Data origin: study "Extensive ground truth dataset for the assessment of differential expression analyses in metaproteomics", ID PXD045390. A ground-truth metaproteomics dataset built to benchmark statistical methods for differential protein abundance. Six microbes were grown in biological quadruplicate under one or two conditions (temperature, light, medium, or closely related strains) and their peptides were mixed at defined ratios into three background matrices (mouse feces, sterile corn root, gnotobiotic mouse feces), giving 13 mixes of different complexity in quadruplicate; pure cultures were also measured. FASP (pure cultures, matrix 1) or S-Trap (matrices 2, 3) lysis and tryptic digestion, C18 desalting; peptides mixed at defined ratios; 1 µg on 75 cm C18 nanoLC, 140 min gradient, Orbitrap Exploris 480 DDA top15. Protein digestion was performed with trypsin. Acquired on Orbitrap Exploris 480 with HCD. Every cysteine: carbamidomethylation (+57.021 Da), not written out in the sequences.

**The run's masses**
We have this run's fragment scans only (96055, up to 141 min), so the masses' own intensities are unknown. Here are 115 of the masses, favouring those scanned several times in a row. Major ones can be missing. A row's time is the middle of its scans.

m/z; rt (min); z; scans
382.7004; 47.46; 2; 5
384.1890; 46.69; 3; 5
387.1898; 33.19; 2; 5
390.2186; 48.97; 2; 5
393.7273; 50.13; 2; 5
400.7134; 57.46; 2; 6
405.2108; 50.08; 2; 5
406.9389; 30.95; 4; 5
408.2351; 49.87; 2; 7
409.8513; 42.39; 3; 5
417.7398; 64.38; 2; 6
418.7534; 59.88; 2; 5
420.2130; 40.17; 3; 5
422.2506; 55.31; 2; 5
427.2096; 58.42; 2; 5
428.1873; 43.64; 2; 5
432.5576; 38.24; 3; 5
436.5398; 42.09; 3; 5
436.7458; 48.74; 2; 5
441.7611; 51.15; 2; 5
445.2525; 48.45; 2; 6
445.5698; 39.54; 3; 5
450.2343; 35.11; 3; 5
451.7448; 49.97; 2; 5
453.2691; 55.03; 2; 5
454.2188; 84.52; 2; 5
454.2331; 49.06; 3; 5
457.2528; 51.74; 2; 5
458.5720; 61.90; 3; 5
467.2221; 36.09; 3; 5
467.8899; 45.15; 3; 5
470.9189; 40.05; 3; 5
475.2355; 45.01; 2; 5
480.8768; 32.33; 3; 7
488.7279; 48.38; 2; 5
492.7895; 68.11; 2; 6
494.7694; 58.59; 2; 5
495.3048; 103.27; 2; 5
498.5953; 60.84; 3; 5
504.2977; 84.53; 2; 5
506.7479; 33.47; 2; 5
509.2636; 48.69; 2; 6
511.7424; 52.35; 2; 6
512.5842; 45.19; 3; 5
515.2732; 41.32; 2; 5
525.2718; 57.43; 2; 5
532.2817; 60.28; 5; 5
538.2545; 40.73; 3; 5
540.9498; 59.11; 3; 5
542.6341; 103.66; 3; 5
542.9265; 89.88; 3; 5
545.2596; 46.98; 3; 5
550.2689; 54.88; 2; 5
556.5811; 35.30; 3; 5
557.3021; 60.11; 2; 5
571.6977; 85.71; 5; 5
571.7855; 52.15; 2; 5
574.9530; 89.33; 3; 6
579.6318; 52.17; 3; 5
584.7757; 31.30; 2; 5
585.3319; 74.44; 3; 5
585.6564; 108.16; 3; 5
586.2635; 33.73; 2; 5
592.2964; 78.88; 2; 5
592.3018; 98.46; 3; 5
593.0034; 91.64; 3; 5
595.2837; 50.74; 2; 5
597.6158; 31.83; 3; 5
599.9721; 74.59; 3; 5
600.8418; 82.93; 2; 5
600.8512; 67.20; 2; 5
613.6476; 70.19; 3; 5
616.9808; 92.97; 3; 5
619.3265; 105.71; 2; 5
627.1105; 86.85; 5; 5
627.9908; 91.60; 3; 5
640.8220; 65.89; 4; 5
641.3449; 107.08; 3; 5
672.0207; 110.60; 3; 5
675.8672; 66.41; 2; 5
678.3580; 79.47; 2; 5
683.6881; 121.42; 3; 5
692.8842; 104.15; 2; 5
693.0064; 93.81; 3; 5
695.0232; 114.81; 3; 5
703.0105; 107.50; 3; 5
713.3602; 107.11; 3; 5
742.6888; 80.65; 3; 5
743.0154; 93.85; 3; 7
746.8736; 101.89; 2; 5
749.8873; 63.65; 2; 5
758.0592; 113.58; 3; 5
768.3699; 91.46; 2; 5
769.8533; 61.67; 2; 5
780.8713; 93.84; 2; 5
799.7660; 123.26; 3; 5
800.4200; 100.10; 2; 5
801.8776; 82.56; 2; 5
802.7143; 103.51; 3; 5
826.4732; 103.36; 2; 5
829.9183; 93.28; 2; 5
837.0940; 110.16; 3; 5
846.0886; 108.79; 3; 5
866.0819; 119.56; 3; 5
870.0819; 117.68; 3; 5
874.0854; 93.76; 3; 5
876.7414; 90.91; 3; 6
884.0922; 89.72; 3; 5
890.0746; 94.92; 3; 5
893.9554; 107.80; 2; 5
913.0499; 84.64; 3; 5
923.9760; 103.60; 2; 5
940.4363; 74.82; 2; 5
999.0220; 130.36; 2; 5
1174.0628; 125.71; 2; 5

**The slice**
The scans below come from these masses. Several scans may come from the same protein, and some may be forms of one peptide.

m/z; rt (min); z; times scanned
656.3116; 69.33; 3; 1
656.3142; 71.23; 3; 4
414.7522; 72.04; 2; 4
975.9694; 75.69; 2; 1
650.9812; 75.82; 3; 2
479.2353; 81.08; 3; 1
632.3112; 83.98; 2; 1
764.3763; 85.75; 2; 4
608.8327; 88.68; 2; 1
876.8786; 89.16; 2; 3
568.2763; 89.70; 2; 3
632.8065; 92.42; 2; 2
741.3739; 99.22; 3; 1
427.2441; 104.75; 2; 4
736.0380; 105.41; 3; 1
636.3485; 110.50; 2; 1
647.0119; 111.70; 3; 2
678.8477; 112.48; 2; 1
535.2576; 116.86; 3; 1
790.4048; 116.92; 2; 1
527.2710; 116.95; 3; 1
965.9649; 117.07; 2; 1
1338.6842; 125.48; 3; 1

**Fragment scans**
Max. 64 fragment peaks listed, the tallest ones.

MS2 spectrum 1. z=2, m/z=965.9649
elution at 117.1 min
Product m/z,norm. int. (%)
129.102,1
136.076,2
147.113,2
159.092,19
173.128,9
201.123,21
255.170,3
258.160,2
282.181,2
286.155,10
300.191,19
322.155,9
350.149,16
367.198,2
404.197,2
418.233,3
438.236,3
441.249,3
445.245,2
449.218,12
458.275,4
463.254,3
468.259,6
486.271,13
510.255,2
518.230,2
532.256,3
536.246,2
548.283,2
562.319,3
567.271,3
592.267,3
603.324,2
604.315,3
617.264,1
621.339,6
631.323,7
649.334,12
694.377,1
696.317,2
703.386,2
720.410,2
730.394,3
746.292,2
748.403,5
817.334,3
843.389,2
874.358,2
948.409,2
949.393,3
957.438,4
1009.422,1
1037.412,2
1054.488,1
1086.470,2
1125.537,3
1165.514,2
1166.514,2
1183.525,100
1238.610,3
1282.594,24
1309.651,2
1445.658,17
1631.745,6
Assignments:
129.102,y1-H2O+
136.076,Y immonium
147.113,y1+
159.092,W immonium
173.128,a2+
201.123,b2+
258.160,VW-CO internal
282.181,b3-H2O+
286.155,VW internal
300.191,b3+
322.155,WY-CO internal
350.149,WY internal
367.198,y3+
438.236,y4+
449.218,VWY internal
458.275,a4+
468.259,b4-H2O+
486.271,b4+
548.283,VWYV internal
592.267,y10++
621.339,a5+
631.323,b5-H2O+
649.334,b5+
696.317,y6+
720.410,a6+
730.394,b6-H2O+
748.403,b6+
843.389,y7+
957.438,y8+
1086.470,y9+
1165.514,y10-H2O+
1166.514,y10-H2O+ isotope
1183.525,y10+
1282.594,y11+
1445.658,y12+
1631.745,y13+
Matches:
#1 SLVWYVPENFEEAGYK	99%

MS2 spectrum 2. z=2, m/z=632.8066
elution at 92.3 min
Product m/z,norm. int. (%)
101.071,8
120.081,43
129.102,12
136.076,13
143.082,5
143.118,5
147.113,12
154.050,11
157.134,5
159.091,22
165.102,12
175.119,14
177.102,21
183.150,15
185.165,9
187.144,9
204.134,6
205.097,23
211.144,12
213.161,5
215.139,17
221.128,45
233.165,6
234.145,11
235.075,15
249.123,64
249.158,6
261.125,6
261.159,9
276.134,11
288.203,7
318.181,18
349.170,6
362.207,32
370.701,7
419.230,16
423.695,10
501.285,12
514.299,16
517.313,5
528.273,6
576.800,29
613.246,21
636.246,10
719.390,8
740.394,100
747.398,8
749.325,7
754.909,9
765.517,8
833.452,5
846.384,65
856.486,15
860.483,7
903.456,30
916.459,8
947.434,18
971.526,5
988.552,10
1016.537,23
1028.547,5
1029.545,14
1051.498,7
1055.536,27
Assignments:
120.081,F immonium
129.102,y1-H2O+
147.113,y1+
177.102,a2+
205.097,b2+
234.145,y2+
318.181,b3+
349.170,y3+
362.207,FLT internal
419.230,b4+
423.695,y8++
613.246,PLGDDN[Deamidated] internal
636.246,y6+
749.325,y7+
846.384,y8+
947.434,y9+
Matches:
#1 GFLTPLGDDN[Deamidated]SK	98%

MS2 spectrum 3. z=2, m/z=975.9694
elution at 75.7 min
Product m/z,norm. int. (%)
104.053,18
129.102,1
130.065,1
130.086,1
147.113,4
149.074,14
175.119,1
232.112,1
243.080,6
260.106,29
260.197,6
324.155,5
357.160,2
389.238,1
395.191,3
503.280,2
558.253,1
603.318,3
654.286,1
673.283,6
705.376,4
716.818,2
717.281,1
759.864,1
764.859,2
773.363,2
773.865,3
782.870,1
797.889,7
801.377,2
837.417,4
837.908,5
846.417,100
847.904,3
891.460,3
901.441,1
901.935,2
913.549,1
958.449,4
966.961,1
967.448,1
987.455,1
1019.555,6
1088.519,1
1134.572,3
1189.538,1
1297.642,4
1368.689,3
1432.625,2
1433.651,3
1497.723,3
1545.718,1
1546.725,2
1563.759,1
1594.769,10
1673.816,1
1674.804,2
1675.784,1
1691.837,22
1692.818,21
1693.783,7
Assignments:
104.053,M immonium
129.102,y1-H2O+
130.086,y1-NH3+
147.113,y1+
232.112,a2+
243.080,b2-NH3+
260.106,b2+
260.197,y2+
324.155,PPE internal
357.160,b3+
389.238,y3+
395.191,PPEA internal
503.280,y4+
558.253,PPEAY internal
654.286,b6+
673.283,PPEAYD internal
705.376,y6+
797.889,y13++
837.417,y14-H2O++
837.908,y14-NH3++
846.417,y14++
891.460,y7+
901.441,y15-H2O++
901.935,y15-NH3++
966.961,prec-H2O++
967.448,prec-NH3++
1019.555,y8+
1134.572,y9+
1297.642,y10+
1368.689,y11+
1497.723,y12+
1594.769,y13+
1673.816,y14-H2O+
1674.804,y14-NH3+
1691.837,y14+
Matches:
#1 MQPPEAYDKWTTNELK	99%

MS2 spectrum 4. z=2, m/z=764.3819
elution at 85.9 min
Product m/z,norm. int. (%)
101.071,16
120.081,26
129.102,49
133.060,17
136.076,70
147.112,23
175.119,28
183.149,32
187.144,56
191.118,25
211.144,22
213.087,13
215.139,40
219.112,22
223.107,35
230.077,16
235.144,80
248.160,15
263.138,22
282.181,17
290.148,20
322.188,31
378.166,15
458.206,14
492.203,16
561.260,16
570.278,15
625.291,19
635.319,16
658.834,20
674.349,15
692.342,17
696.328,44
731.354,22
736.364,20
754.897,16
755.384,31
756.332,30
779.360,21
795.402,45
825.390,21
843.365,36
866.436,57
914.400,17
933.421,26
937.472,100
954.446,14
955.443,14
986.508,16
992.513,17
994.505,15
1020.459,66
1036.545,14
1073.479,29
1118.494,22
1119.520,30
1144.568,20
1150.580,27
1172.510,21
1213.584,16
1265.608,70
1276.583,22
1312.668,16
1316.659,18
Assignments:
120.081,F immonium
136.076,Y immonium
175.119,y1+
230.077,DGG internal
235.144,a2+
263.138,b2+
322.188,y2+
378.166,b3+
492.203,b5+
625.291,y5+
696.328,y6+
795.402,y7+
866.436,y8+
937.472,y9+
1036.545,y10+
1150.580,y12+
1265.608,y13+
Matches:
#1 YVDGGVAAVASTDFR	90%
Probable co-eluting peptide: AFAANYEVQDGPDASGEM[Oxidation]FTR (3+), giving b2+ 219.112, b3+ 290.148, y6+ 756.332, y7+ 843.365, y8+ 914.400

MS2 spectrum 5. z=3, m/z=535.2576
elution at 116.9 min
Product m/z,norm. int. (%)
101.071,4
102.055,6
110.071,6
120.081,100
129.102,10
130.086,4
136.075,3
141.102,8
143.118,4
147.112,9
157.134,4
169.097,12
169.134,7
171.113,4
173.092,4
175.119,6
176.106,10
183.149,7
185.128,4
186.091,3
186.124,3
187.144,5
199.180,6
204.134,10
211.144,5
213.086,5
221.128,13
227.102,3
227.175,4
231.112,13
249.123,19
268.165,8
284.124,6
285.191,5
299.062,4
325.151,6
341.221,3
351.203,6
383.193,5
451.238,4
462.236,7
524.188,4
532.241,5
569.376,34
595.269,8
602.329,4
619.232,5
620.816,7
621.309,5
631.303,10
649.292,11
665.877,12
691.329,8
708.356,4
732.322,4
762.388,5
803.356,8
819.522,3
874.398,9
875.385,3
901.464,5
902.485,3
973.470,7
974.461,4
Assignments:
102.055,E immonium
120.081,F immonium
129.102,y1-H2O+
130.086,y1-NH3+
141.102,PA-CO internal
143.118,AV-CO internal
147.112,y1+
157.134,AI-CO internal
169.097,PA internal
171.113,AV internal
176.106,y3++
185.128,AI internal
186.124,y2-H2O+
204.134,y2+
213.086,DP internal
221.128,a2+
231.112,b2-H2O+
249.123,b2+
268.165,PAV internal
284.124,DPA internal
341.221,AVVA internal
351.203,y3+
383.193,DPAV internal
462.236,y4-H2O+
532.241,b5+
619.232,y5+
620.816,y12++
631.303,b6+
732.322,y6+
803.356,y7+
874.398,y8+
973.470,y9+
Matches:
#1 FTDPAVVAAIDEFGK and an aluminium ion in place of three protons (+23.958 Da), position not fixed by the fragments	90%

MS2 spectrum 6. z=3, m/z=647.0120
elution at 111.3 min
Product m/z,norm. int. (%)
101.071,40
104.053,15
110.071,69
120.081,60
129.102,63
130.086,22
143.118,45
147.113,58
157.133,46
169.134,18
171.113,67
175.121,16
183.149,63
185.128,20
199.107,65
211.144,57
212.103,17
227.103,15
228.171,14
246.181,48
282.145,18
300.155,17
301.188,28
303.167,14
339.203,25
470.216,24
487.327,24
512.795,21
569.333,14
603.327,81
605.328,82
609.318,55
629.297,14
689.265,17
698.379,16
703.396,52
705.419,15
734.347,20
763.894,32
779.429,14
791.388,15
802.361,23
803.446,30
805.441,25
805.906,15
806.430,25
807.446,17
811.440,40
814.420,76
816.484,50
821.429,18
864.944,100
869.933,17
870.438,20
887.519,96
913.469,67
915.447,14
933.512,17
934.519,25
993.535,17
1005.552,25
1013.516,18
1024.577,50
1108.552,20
Assignments:
101.071,Q immonium
104.053,M immonium
110.071,H immonium
129.102,y1-H2O+
130.086,y1-NH3+
147.113,y1+
157.133,AL-CO internal
171.113,PT-CO internal
183.149,a2+
185.128,AL internal
199.107,PT internal
211.144,b2+
228.171,y2-H2O+
246.181,y2+
282.145,PTT-H2O internal
300.155,PTT internal
487.327,y4+
512.795,y9++
569.333,y10++
609.318,y16+++
698.379,y12++
703.396,y6+
763.894,y13++
802.361,b7+
805.906,y14-NH3++
814.420,y14++
816.484,y7+
864.944,y15++
887.519,y8+
913.469,y16++
915.447,b8+
1024.577,y9+
Matches:
#1 IPTTMEELHALTDQIVK	99%

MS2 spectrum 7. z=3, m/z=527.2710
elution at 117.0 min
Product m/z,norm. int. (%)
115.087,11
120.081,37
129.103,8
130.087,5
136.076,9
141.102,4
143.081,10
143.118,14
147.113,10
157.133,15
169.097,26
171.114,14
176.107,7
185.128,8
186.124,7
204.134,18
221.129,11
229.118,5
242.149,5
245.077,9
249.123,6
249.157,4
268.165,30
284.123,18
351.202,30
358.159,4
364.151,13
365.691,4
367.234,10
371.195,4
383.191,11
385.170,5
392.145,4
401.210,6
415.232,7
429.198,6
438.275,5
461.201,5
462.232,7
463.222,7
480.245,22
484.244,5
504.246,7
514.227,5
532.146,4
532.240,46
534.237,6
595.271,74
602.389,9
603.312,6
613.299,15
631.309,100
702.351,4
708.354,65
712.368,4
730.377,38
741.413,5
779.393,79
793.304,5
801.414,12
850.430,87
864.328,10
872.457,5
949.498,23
Against scan 5, this peptide measures about 23.96 Da lighter. Shared peaks include scan 5's b2+, b5+, b6+, y1+, y2+, y3+ and y3++. Shifted by that mass: that scan's y5+ to 595.271, y6+ to 708.354, y7+ to 779.393, y8+ to 850.430, y9+ to 949.498.
Assignments:
115.087,AA-CO internal
120.081,F immonium
129.103,y1-H2O+
130.087,y1-NH3+
141.102,PA-CO internal
143.081,AA internal
143.118,AV-CO internal
147.113,y1+
157.133,AI-CO internal
169.097,PA internal
171.114,AV internal
176.107,y3++
185.128,AI internal
186.124,y2-H2O+
204.134,y2+
221.129,a2+
229.118,ID internal
242.149,VAA internal
245.077,DE internal
249.123,b2+
268.165,PAV internal
284.123,DPA internal
351.202,y3+
358.159,IDE internal
364.151,b3+
367.234,PAVV internal
371.195,AAID internal
383.191,DPAV internal
385.170,TDPA internal
392.145,DEF internal
429.198,AIDE internal
461.201,b4+
462.232,y4-H2O+
463.222,y4-NH3+
480.245,y4+
504.246,a5+
514.227,b5-H2O+
532.240,b5+
595.271,y5+
603.312,a6+
613.299,b6-H2O+
631.309,b6+
708.354,y6+
712.368,b7-H2O+
730.377,b7+
779.393,y7+
801.414,b8+
850.430,y8+
872.457,b9+
949.498,y9+
Matches:
#1 FTDPAVVAAIDEFGK	99%

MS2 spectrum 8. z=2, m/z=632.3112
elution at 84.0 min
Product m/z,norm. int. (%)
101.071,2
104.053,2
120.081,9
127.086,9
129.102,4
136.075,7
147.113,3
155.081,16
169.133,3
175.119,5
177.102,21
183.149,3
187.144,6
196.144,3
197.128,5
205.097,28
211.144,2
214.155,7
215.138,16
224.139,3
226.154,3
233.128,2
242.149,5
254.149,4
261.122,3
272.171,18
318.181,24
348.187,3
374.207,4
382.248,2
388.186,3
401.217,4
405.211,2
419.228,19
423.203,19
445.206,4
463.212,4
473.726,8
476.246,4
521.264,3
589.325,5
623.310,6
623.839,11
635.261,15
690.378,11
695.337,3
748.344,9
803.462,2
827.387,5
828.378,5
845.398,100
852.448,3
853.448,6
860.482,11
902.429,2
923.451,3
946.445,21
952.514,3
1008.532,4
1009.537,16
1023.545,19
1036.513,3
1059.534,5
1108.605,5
Relative to scan 2, this peptide measures about 0.99 Da lighter. Recurring here: that scan's b2+, b3+, b4+ and y1+. Moved by the same mass, divided by the ion's charge: scan 2's y3+ to 348.187, y6+ to 635.261, y7+ to 748.344, y8+ to 845.398, y8++ to 423.203.
Assignments:
120.081,F immonium
129.102,y1-H2O+
147.113,y1+
177.102,a2+
183.149,PL-CO internal
187.144,LT-CO internal
197.128,LT-H2O internal
205.097,b2+
211.144,PL internal
215.138,LT internal
318.181,b3+
348.187,y3+
401.217,b4-H2O+
419.228,b4+
423.203,y8++
445.206,y4-H2O+
463.212,y4+
473.726,y9++
521.264,y10-H2O++
623.310,prec-H2O++
635.261,y6+
748.344,y7+
827.387,y8-H2O+
828.378,y8-NH3+
845.398,y8+
946.445,y9+
1059.534,y10+
Matches:
#1 GFLTPLGDDNSK	99%
Probable co-eluting peptide: QLYGLTIATER (2+), giving y1+ 175.119, b2+ 242.149, b3+ 405.211, y4+ 476.246, y5+ 589.325, y6+ 690.378, y7+ 803.462, b8+ 860.482, y9+ 1023.545

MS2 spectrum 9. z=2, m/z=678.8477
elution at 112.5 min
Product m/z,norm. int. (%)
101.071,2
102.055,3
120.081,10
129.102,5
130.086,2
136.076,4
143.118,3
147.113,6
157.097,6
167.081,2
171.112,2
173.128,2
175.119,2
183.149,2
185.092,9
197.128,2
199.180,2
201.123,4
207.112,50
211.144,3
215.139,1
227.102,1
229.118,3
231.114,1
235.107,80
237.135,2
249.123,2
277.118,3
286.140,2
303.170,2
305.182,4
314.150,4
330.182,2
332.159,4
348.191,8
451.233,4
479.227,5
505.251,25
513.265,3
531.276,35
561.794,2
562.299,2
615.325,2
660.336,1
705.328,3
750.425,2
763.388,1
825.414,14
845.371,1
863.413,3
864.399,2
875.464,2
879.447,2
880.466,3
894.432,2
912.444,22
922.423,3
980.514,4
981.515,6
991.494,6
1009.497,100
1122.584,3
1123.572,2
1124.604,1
Assignments:
102.055,E immonium
120.081,F immonium
129.102,y1-H2O+
130.086,y1-NH3+
147.113,y1+
157.097,PS-CO internal
167.081,PS-H2O internal
183.149,IP-CO internal
185.092,PS internal
207.112,a2+
211.144,IP internal
227.102,PE internal
235.107,b2+
305.182,y3+
314.150,PSF-H2O internal
330.182,b3-H2O+
332.159,PSF internal
348.191,b3+
479.227,PSFF internal
505.251,y9++
513.265,y5-H2O+
531.276,y5+
561.794,y10++
562.299,y10++ isotope
660.336,y6-H2O+
705.328,PSFFPE internal
825.414,y7+
894.432,y8-H2O+
912.444,y8+
991.494,y9-H2O+
1009.497,y9+
1122.584,y10+
Matches:
#1 SFIPSFFPEGTK	99%

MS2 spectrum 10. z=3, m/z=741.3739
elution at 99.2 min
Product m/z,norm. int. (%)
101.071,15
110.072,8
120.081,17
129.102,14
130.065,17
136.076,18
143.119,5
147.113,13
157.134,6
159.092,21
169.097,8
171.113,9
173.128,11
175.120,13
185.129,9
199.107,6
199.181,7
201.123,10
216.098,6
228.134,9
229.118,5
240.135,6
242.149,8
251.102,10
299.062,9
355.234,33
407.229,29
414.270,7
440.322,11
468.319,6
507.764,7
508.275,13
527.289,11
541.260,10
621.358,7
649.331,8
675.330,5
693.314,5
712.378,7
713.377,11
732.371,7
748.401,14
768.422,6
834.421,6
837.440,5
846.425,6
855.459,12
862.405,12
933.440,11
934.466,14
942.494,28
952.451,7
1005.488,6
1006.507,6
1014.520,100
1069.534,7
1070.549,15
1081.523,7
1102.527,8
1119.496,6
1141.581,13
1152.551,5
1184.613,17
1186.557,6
Assignments:
101.071,Q immonium
110.072,H immonium
120.081,F immonium
129.102,y1-H2O+
136.076,Y immonium
147.113,y1+
159.092,W immonium
171.113,a2+
199.107,b2+
407.229,y3+
508.275,y4+
541.260,b9++
621.358,y5+
649.331,b6+
748.401,b7+
768.422,y6+
837.440,y7-H2O+
855.459,y7+
934.466,b8+
942.494,y8+
1070.549,y9+
1081.523,b9+
1141.581,y10+
1152.551,b10+
Matches:
#1 TPIAHEVWM[Oxidation]AQSSFLTPYK	99%

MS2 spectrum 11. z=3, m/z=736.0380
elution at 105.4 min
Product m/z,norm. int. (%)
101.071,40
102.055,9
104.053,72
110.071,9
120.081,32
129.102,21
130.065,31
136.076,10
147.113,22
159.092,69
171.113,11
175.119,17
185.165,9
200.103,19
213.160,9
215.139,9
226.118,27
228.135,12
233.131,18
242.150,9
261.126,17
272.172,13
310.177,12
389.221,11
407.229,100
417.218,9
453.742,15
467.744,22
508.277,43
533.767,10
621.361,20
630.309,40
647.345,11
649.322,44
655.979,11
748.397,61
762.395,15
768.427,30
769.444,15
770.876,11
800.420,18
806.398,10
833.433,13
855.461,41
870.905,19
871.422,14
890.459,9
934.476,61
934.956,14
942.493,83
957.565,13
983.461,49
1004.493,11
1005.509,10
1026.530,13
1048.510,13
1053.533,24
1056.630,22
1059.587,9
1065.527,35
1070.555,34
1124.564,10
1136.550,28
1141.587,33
Compared with scan 10, the neutral mass is about 16.01 Da lighter. The peaks in common include scan 10's y3+, y4+, y5+, y6+, y7+, y8+, y9+ and y10+. Moved by the same mass: scan 10's b9+ to 1065.527, b10+ to 1136.550.
Assignments:
101.071,Q immonium
102.055,E immonium
104.053,M immonium
110.071,H immonium
120.081,F immonium
129.102,y1-H2O+
136.076,Y immonium
147.113,y1+
159.092,W immonium
171.113,a2+
200.103,AQ internal
215.139,LT internal
261.126,PY internal
310.177,y2+
389.221,y3-H2O+
407.229,y3+
467.744,b8++
508.277,y4+
621.361,y5+
649.322,b6+
748.397,b7+
768.427,y6+
770.876,y13-NH3++
855.461,y7+
934.476,b8+
942.493,y8+
1004.493,y17++
1053.533,y9-NH3+
1065.527,b9+
1070.555,y9+
1124.564,y10-NH3+
1136.550,b10+
1141.587,y10+
Matches:
#1 TPIAHEVWMAQSSFLTPYK	99%

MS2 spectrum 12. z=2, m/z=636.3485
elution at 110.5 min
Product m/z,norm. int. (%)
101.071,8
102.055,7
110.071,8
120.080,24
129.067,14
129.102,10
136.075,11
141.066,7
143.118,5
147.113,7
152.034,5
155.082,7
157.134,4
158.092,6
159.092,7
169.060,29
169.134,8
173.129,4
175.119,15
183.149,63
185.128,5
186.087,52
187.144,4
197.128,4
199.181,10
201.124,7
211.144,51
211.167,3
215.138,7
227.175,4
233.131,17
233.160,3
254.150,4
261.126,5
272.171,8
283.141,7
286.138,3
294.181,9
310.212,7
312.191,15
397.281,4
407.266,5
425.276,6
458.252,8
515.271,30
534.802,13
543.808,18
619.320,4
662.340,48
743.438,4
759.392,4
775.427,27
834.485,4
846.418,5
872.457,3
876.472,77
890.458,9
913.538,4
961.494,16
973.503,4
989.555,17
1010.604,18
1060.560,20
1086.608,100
Assignments:
101.071,Q immonium
120.080,F immonium
155.082,GP internal
158.092,a2+
159.092,W immonium
169.060,b2-NH3+
175.119,y1+
183.149,PL-CO internal
186.087,b2+
187.144,LT-CO internal
197.128,LT-H2O internal
211.144,PL internal
215.138,LT internal
283.141,b3+
294.181,PLT-H2O internal
312.191,PLT internal
425.276,PLTI internal
458.252,y3+
515.271,y4+
534.802,y9-H2O++
543.808,y9++
662.340,y5+
775.427,y6+
876.472,y7+
989.555,y8+
1086.608,y9+
Matches:
#1 GQPLTIFGPWR	99%

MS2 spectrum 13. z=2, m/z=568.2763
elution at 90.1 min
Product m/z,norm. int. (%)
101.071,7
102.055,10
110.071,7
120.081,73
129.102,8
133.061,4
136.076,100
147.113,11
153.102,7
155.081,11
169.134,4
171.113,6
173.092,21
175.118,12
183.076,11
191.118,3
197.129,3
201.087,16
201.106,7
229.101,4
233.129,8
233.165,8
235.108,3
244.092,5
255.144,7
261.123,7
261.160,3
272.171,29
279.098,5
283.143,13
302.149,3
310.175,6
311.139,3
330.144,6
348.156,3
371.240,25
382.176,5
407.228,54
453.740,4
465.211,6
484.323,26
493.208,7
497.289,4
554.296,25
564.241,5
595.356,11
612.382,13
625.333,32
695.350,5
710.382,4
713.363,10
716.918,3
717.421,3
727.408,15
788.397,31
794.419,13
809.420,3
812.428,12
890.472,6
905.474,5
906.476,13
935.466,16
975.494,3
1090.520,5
Assignments:
102.055,a1+
120.081,F immonium
129.102,y1-H2O+
136.076,Y immonium
147.113,y1+
173.092,a2+
183.076,b2-H2O+
201.087,b2+
233.129,PY-CO internal
235.108,YA internal
261.123,PY internal
283.143,FY-CO internal
310.175,y2+
311.139,FY internal
330.144,b3-H2O+
348.156,b3+
382.176,AFY internal
407.228,y3+
493.208,b4-H2O+
554.296,y4+
564.241,b5-H2O+
625.333,y5+
788.397,y6+
935.466,y7+
Matches:
#1 EAFYAFPYK	99%
Probable co-eluting peptide: LFVHESVYDQLVPR (3+), giving y1+ 175.118, b2+ 261.160, y2+ 272.171, y3+ 371.240, y4+ 484.323, b4+ 497.289, y5+ 612.382, b6+ 713.363, y6+ 727.408, b7+ 812.428, y7+ 890.472, b8+ 975.494, b9+ 1090.520

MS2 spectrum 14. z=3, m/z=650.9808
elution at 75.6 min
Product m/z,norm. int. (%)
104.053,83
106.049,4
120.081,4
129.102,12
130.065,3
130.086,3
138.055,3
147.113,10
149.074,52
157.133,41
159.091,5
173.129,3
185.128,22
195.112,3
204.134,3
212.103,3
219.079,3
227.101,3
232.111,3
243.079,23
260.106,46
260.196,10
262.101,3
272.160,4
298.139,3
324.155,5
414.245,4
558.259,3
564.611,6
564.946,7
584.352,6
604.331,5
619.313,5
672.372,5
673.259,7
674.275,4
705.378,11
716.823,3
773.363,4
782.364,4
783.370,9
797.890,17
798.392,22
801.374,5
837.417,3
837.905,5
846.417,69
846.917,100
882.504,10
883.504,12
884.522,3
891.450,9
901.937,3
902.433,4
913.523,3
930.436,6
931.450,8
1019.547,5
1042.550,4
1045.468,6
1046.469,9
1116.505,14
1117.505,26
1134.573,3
The same neutral mass as scan 3, at another charge and at about the same time. The peaks in common include scan 3's y1+, y2+, y6+, y7+, y8+, y9+, y13++ and y14++.
Assignments:
104.053,M immonium
129.102,y1-H2O+
130.086,y1-NH3+
147.113,y1+
159.091,W immonium
195.112,PP internal
227.101,PE internal
232.111,a2+
243.079,b2-NH3+
260.106,b2+
260.196,y2+
298.139,PEA internal
324.155,PPE internal
558.259,PPEAY internal
564.611,y14+++
564.946,y14+++ isotope
604.331,y5+
705.378,y6+
797.890,y13++
798.392,y13++ isotope
837.417,y14-H2O++
837.905,y14-NH3++
846.417,y14++
846.917,y14++ isotope
891.450,y7+
901.937,y15-NH3++
902.433,y15-NH3++ isotope
1019.547,y8+
1134.573,y9+
Matches:
#1 MQPPEAYDKWTTNELK	99%

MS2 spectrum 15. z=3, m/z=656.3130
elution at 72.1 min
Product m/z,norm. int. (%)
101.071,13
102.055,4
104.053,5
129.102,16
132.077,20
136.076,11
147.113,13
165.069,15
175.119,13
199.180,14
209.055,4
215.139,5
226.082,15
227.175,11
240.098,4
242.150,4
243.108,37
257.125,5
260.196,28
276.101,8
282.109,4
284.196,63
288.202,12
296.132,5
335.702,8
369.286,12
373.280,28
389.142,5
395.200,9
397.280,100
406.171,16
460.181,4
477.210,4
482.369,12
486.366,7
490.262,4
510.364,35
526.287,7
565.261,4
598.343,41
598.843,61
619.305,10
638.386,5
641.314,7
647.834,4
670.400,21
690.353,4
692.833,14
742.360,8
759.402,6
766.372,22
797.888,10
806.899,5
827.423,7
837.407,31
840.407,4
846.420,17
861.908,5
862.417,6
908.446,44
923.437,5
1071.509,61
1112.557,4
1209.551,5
Compared with scan 3, this peptide measures about 15.99 Da heavier. Recurring here: scan 3's y1+, y2+, y13++ and y14++. Shifted by that mass: that scan's b2+ to 276.101.
Assignments:
101.071,Q immonium
102.055,E immonium
104.053,M immonium
129.102,y1-H2O+
136.076,Y immonium
147.113,y1+
260.196,y2+
276.101,b2+
797.888,y13++
837.407,y14-H2O++
846.420,y14++
Matches:
#1 M[Oxidation]QPPEAYDKWTTNELK	90%
Probable co-eluting peptide: NQYAAFESDLR (2+), giving y1+ 175.119, b2+ 243.108, y2+ 288.202, b3+ 406.171, b4+ 477.210, y4+ 490.262, y5+ 619.305, y6+ 766.372, y8+ 908.446, y9+ 1071.509

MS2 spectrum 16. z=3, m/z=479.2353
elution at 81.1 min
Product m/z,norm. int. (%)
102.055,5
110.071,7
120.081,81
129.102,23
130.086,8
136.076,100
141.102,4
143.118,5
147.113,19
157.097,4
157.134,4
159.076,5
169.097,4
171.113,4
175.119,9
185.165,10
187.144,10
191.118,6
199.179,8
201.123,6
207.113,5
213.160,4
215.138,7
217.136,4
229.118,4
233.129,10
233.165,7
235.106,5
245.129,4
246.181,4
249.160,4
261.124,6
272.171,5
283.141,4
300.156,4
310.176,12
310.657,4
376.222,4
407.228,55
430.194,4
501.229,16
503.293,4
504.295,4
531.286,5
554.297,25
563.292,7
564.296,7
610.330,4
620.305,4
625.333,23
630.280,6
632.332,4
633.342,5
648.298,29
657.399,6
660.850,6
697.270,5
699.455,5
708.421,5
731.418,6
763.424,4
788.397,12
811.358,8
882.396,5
Relative to scan 13, this peptide measures about 300.15 Da heavier. Recurring here: that scan's y1+, y2+, y3+, y4+, y5+ and y6+. Shifted by that mass: scan 13's b2+ to 501.229 (b5+ here), b3+ to 648.298 (b6+ here).
Assignments:
102.055,E immonium
120.081,F immonium
129.102,y1-H2O+
130.086,y1-NH3+
136.076,Y immonium
147.113,y1+
207.113,YA-CO internal
233.129,PY-CO internal
235.106,YA internal
245.129,FP internal
261.124,PY internal
283.141,b3-H2O+
310.176,y2+
407.228,y3+
430.194,b4+
501.229,b5+
554.297,y4+
620.305,a6+
625.333,y5+
648.298,b6+
788.397,y6+
811.358,b7+
882.396,b8+
Matches:
#1 DGKEAFYAFPYK	99%

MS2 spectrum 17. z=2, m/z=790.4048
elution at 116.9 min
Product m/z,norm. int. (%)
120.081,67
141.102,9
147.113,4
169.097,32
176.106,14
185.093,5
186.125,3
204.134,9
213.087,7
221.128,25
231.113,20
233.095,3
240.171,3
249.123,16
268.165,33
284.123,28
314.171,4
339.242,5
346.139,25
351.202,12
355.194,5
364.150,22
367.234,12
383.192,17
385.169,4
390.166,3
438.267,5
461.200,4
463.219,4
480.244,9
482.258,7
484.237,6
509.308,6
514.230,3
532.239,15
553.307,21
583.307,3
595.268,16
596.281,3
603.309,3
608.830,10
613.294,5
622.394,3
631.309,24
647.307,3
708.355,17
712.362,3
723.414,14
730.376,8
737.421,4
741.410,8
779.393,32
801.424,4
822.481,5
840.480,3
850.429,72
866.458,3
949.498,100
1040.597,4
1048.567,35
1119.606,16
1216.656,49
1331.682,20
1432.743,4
Same neutral mass as scan 7, at another charge and at about the same time. Recurring here: scan 7's y2+, y3+, y4+, y5+, y6+, y7+, y8+ and y9+.
Assignments:
120.081,F immonium
141.102,PA-CO internal
147.113,y1+
169.097,PA internal
185.093,DP-CO internal
186.125,y2-H2O+
204.134,y2+
213.087,DP internal
221.128,a2+
231.113,b2-H2O+
249.123,b2+
268.165,PAV internal
284.123,DPA internal
346.139,b3-H2O+
351.202,y3+
364.150,b3+
367.234,PAVV internal
383.192,DPAV internal
385.169,TDPA internal
438.267,PAVVA internal
461.200,b4+
463.219,y4-NH3+
480.244,y4+
509.308,PAVVAA internal
514.230,b5-H2O+
532.239,b5+
595.268,y5+
603.309,a6+
608.830,y12++
613.294,b6-H2O+
631.309,b6+
708.355,y6+
712.362,b7-H2O+
730.376,b7+
779.393,y7+
850.429,y8+
949.498,y9+
1048.567,y10+
1119.606,y11+
1216.656,y12+
1331.682,y13+
1432.743,y14+
Matches:
#1 FTDPAVVAAIDEFGK	99%

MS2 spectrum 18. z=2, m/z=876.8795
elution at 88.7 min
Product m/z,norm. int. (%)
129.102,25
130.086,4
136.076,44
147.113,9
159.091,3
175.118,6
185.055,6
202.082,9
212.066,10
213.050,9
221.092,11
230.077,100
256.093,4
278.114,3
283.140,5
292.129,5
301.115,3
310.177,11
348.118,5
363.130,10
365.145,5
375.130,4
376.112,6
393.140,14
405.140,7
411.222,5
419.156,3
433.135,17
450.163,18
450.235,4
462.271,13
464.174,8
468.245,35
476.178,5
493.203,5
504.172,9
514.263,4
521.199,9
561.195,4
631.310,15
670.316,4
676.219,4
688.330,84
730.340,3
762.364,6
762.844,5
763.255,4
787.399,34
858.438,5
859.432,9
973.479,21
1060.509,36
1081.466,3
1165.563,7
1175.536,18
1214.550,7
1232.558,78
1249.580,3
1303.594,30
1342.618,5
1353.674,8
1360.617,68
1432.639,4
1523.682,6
Assignments:
129.102,y1-H2O+
130.086,y1-NH3+
136.076,Y immonium
147.113,y1+
159.091,W immonium
202.082,a2+
212.066,b2-H2O+
213.050,b2-NH3+
221.092,YG internal
230.077,b2+
278.114,NY internal
292.129,YGA internal
301.115,GAGD internal
310.177,y2+
365.145,a3+
375.130,b3-H2O+
376.112,b3-NH3+
393.140,b3+
411.222,y3+
433.135,b4-NH3+
450.163,b4+
450.235,y4-H2O+
468.245,y4+
493.203,a5+
504.172,b5-NH3+
521.199,b5+
561.195,b6-NH3+
631.310,y5+
670.316,y6-H2O+
676.219,b7-NH3+
688.330,y6+
763.255,b8-NH3+
787.399,y7+
973.479,y8+
1060.509,y9+
1175.536,y10+
1214.550,y11-H2O+
1232.558,y11+
1303.594,y12+
1342.618,y13-H2O+
1360.617,y13+
1523.682,y14+
Matches:
#1 DNYGAGDSWVGYGTYK	98%

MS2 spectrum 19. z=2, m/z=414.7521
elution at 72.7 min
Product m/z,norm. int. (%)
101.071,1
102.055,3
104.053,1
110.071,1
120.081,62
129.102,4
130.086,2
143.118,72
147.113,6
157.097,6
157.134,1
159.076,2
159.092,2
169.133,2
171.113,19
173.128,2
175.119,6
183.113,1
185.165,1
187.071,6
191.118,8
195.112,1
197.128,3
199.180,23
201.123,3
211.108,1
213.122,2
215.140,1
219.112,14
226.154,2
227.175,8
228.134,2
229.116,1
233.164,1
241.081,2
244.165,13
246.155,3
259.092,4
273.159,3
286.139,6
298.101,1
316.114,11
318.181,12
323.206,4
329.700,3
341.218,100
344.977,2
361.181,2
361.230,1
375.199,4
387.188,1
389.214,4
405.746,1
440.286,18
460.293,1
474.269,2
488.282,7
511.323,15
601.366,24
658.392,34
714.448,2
Assignments:
120.081,F immonium
129.102,y1-H2O+
130.086,y1-NH3+
143.118,a2+
147.113,y1+
169.133,VP-CO internal
171.113,b2+
191.118,FA-CO internal
195.112,PP internal
197.128,VP internal
219.112,FA internal
226.154,y2-H2O+
244.165,y2+
318.181,b3+
323.206,y3-H2O+
329.700,y6++
341.218,y3+
389.214,b4+
405.746,prec-H2O++
440.286,y4+
460.293,a5+
488.282,b5+
511.323,y5+
658.392,y6+
Matches:
#1 GLFAVPPK	99%

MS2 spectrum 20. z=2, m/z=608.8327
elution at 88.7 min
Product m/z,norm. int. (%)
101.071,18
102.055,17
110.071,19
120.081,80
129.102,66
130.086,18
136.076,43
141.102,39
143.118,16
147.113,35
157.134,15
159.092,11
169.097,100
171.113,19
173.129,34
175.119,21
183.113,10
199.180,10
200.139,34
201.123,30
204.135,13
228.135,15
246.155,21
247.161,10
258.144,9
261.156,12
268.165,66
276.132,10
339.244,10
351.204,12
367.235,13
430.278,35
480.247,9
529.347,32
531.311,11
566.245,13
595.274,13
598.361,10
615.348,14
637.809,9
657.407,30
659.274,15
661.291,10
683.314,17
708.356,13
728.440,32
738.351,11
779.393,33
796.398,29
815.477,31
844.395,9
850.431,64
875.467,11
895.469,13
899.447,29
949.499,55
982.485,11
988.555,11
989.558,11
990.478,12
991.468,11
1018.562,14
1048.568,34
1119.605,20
Relative to scan 7, the neutral mass is about 363.14 Da lighter. The peaks in common include that scan's y2+, y3+, y4+, y5+, y6+, y7+, y8+ and y9+. Moved by the same mass: that scan's b5+ to 169.097 (b2+ here), b6+ to 268.165 (b3+ here), b7+ to 367.235 (b4+ here).
Assignments:
102.055,E immonium
120.081,F immonium
129.102,y1-H2O+
130.086,y1-NH3+
141.102,a2+
143.118,AV-CO internal
147.113,y1+
169.097,b2+
171.113,AV internal
204.135,y2+
268.165,b3+
351.204,y3+
367.235,b4+
480.247,y4+
595.274,y5+
708.356,y6+
779.393,y7+
850.431,y8+
949.499,y9+
1048.568,y10+
1119.605,y11+
Matches:
#1 PAVVAAIDEFGK	99%

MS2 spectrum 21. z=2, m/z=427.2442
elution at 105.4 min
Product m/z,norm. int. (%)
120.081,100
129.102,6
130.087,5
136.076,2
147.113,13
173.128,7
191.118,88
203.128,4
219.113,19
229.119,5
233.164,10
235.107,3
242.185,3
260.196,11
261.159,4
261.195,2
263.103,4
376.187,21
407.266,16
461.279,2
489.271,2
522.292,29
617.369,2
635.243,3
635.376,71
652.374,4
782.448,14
Assignments:
120.081,F immonium
129.102,y1-H2O+
130.087,y1-NH3+
147.113,y1+
191.118,a2+
219.113,b2+
229.119,ID internal
233.164,FI-CO internal
235.107,DF-CO internal
242.185,y2-H2O+
260.196,y2+
261.159,FI internal
263.103,DF internal
376.187,FID internal
407.266,y3+
489.271,IDFL internal
522.292,y4+
617.369,y5-H2O+
635.376,y5+
782.448,y6+
Matches:
#1 AFIDFLK	90%
#2 AFLDFLK	10%

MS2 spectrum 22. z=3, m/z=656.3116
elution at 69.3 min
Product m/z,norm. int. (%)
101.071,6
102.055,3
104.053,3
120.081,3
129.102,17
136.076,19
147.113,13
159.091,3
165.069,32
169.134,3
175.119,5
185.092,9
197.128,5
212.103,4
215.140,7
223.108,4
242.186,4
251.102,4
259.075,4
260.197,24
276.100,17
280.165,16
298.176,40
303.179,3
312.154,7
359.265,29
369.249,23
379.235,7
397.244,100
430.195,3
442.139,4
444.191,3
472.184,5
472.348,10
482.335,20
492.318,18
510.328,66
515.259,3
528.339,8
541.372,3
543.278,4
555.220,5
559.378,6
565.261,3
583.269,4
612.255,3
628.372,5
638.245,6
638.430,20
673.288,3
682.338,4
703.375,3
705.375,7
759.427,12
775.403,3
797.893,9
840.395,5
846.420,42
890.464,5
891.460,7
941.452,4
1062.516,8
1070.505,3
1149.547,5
The same precursor as scan 15, but 3 min earlier. Recurring here: scan 15's b2+, y1+, y2+, y13++ and y14++.
Assignments:
101.071,Q immonium
102.055,E immonium
104.053,M immonium
129.102,y1-H2O+
136.076,Y immonium
147.113,y1+
159.091,W immonium
212.103,b2-CH4SO+
242.186,y2-H2O+
259.075,b2-NH3+
260.197,y2+
276.100,b2+
673.288,b11-H2O++
705.375,y6+
797.893,y13++
846.420,y14++
891.460,y7+
Matches:
#1 M[Oxidation]QPPEAYDKWTTNELK	90%
Probable co-eluting peptide: YSGDMPVDTLSK (2+), giving b2+ 251.102, y7+ 759.427, y8+ 890.464, y10+ 1062.516, y11+ 1149.547

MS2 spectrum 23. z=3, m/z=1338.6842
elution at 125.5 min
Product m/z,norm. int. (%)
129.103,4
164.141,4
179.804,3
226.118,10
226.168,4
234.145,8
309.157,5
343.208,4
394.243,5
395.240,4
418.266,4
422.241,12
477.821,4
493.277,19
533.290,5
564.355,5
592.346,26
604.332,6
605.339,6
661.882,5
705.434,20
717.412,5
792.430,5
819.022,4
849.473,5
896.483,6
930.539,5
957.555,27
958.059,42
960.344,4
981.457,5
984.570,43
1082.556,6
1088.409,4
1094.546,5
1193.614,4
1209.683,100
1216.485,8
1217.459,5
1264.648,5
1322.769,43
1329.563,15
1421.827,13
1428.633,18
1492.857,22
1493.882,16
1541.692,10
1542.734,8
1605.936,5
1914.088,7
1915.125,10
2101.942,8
Assignments:
129.103,y1-H2O+
226.118,PQ internal
234.145,y2+
309.157,PPN internal
418.266,y4+
422.241,PPNI internal
493.277,PPNIA internal
533.290,y5+
592.346,PPNIAV internal
604.332,y6+
605.339,y12++
661.882,y13++
717.412,y7+
957.555,y19++
958.059,y19++ isotope
960.344,b8+
984.570,y10+
1088.409,b9+
1209.683,y12+
1216.485,b10+
1322.769,y13+
1329.563,b11+
1421.827,y14+
1428.633,b12+
1492.857,y15+
1541.692,b13+
1605.936,y16+
1914.088,y19+
Matches:
#1 YSSSENYEQQIVIDTQAGSPPNIAVLPQPGLLADLASK	90%

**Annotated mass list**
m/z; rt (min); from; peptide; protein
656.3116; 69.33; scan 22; M[Oxidation]QPPEAYDKWTTNELK; aglE
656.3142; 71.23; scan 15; M[Oxidation]QPPEAYDKWTTNELK; aglE
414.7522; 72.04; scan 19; GLFAVPPK; aglE
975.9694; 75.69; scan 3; MQPPEAYDKWTTNELK; aglE
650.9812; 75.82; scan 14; MQPPEAYDKWTTNELK; aglE
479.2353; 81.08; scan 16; DGKEAFYAFPYK; aglE
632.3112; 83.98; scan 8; GFLTPLGDDNSK; aglE
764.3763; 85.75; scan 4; YVDGGVAAVASTDFR; aglE
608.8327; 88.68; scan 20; PAVVAAIDEFGK; aglE
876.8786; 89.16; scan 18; DNYGAGDSWVGYGTYK; aglE
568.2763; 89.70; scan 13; EAFYAFPYK; aglE
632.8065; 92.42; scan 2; GFLTPLGDDN[Deamidated]SK; aglE
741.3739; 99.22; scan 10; TPIAHEVWM[Oxidation]AQSSFLTPYK; aglE
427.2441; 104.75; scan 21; AFIDFLK; aglE
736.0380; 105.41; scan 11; TPIAHEVWMAQSSFLTPYK; aglE
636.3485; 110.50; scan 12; GQPLTIFGPWR; aglE
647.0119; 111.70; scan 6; IPTTMEELHALTDQIVK; aglE
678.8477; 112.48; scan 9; SFIPSFFPEGTK; aglE
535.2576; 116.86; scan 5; FTDPAVVAAIDEFGK and an aluminium ion in place of three protons (+23.958 Da), position not fixed by the fragments; aglE
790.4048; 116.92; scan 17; FTDPAVVAAIDEFGK; aglE
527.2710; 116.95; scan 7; FTDPAVVAAIDEFGK; aglE
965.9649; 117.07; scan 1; SLVWYVPENFEEAGYK; aglE
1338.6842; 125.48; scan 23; YSSSENYEQQIVIDTQAGSPPNIAVLPQPGLLADLASK; aglE

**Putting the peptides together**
- Scans 1, 2, 3, 4, 5, 6, 7, 8, 9, 10, 11, 12, 13, 14, 15, 16, 17, 18, 19, 20, 21, 22 and 23: 16 peptides of Abc transporter, substrate binding protein (Agr_c_1045p) (aglE, Q1MLB4, Rhizobium johnstonii). These scans cover residues 51-61, 85-134, 138-153, 156-167, 172-204, 235-265, 272-286, 291-298, 306-317 and 358-383 of its 453 residues.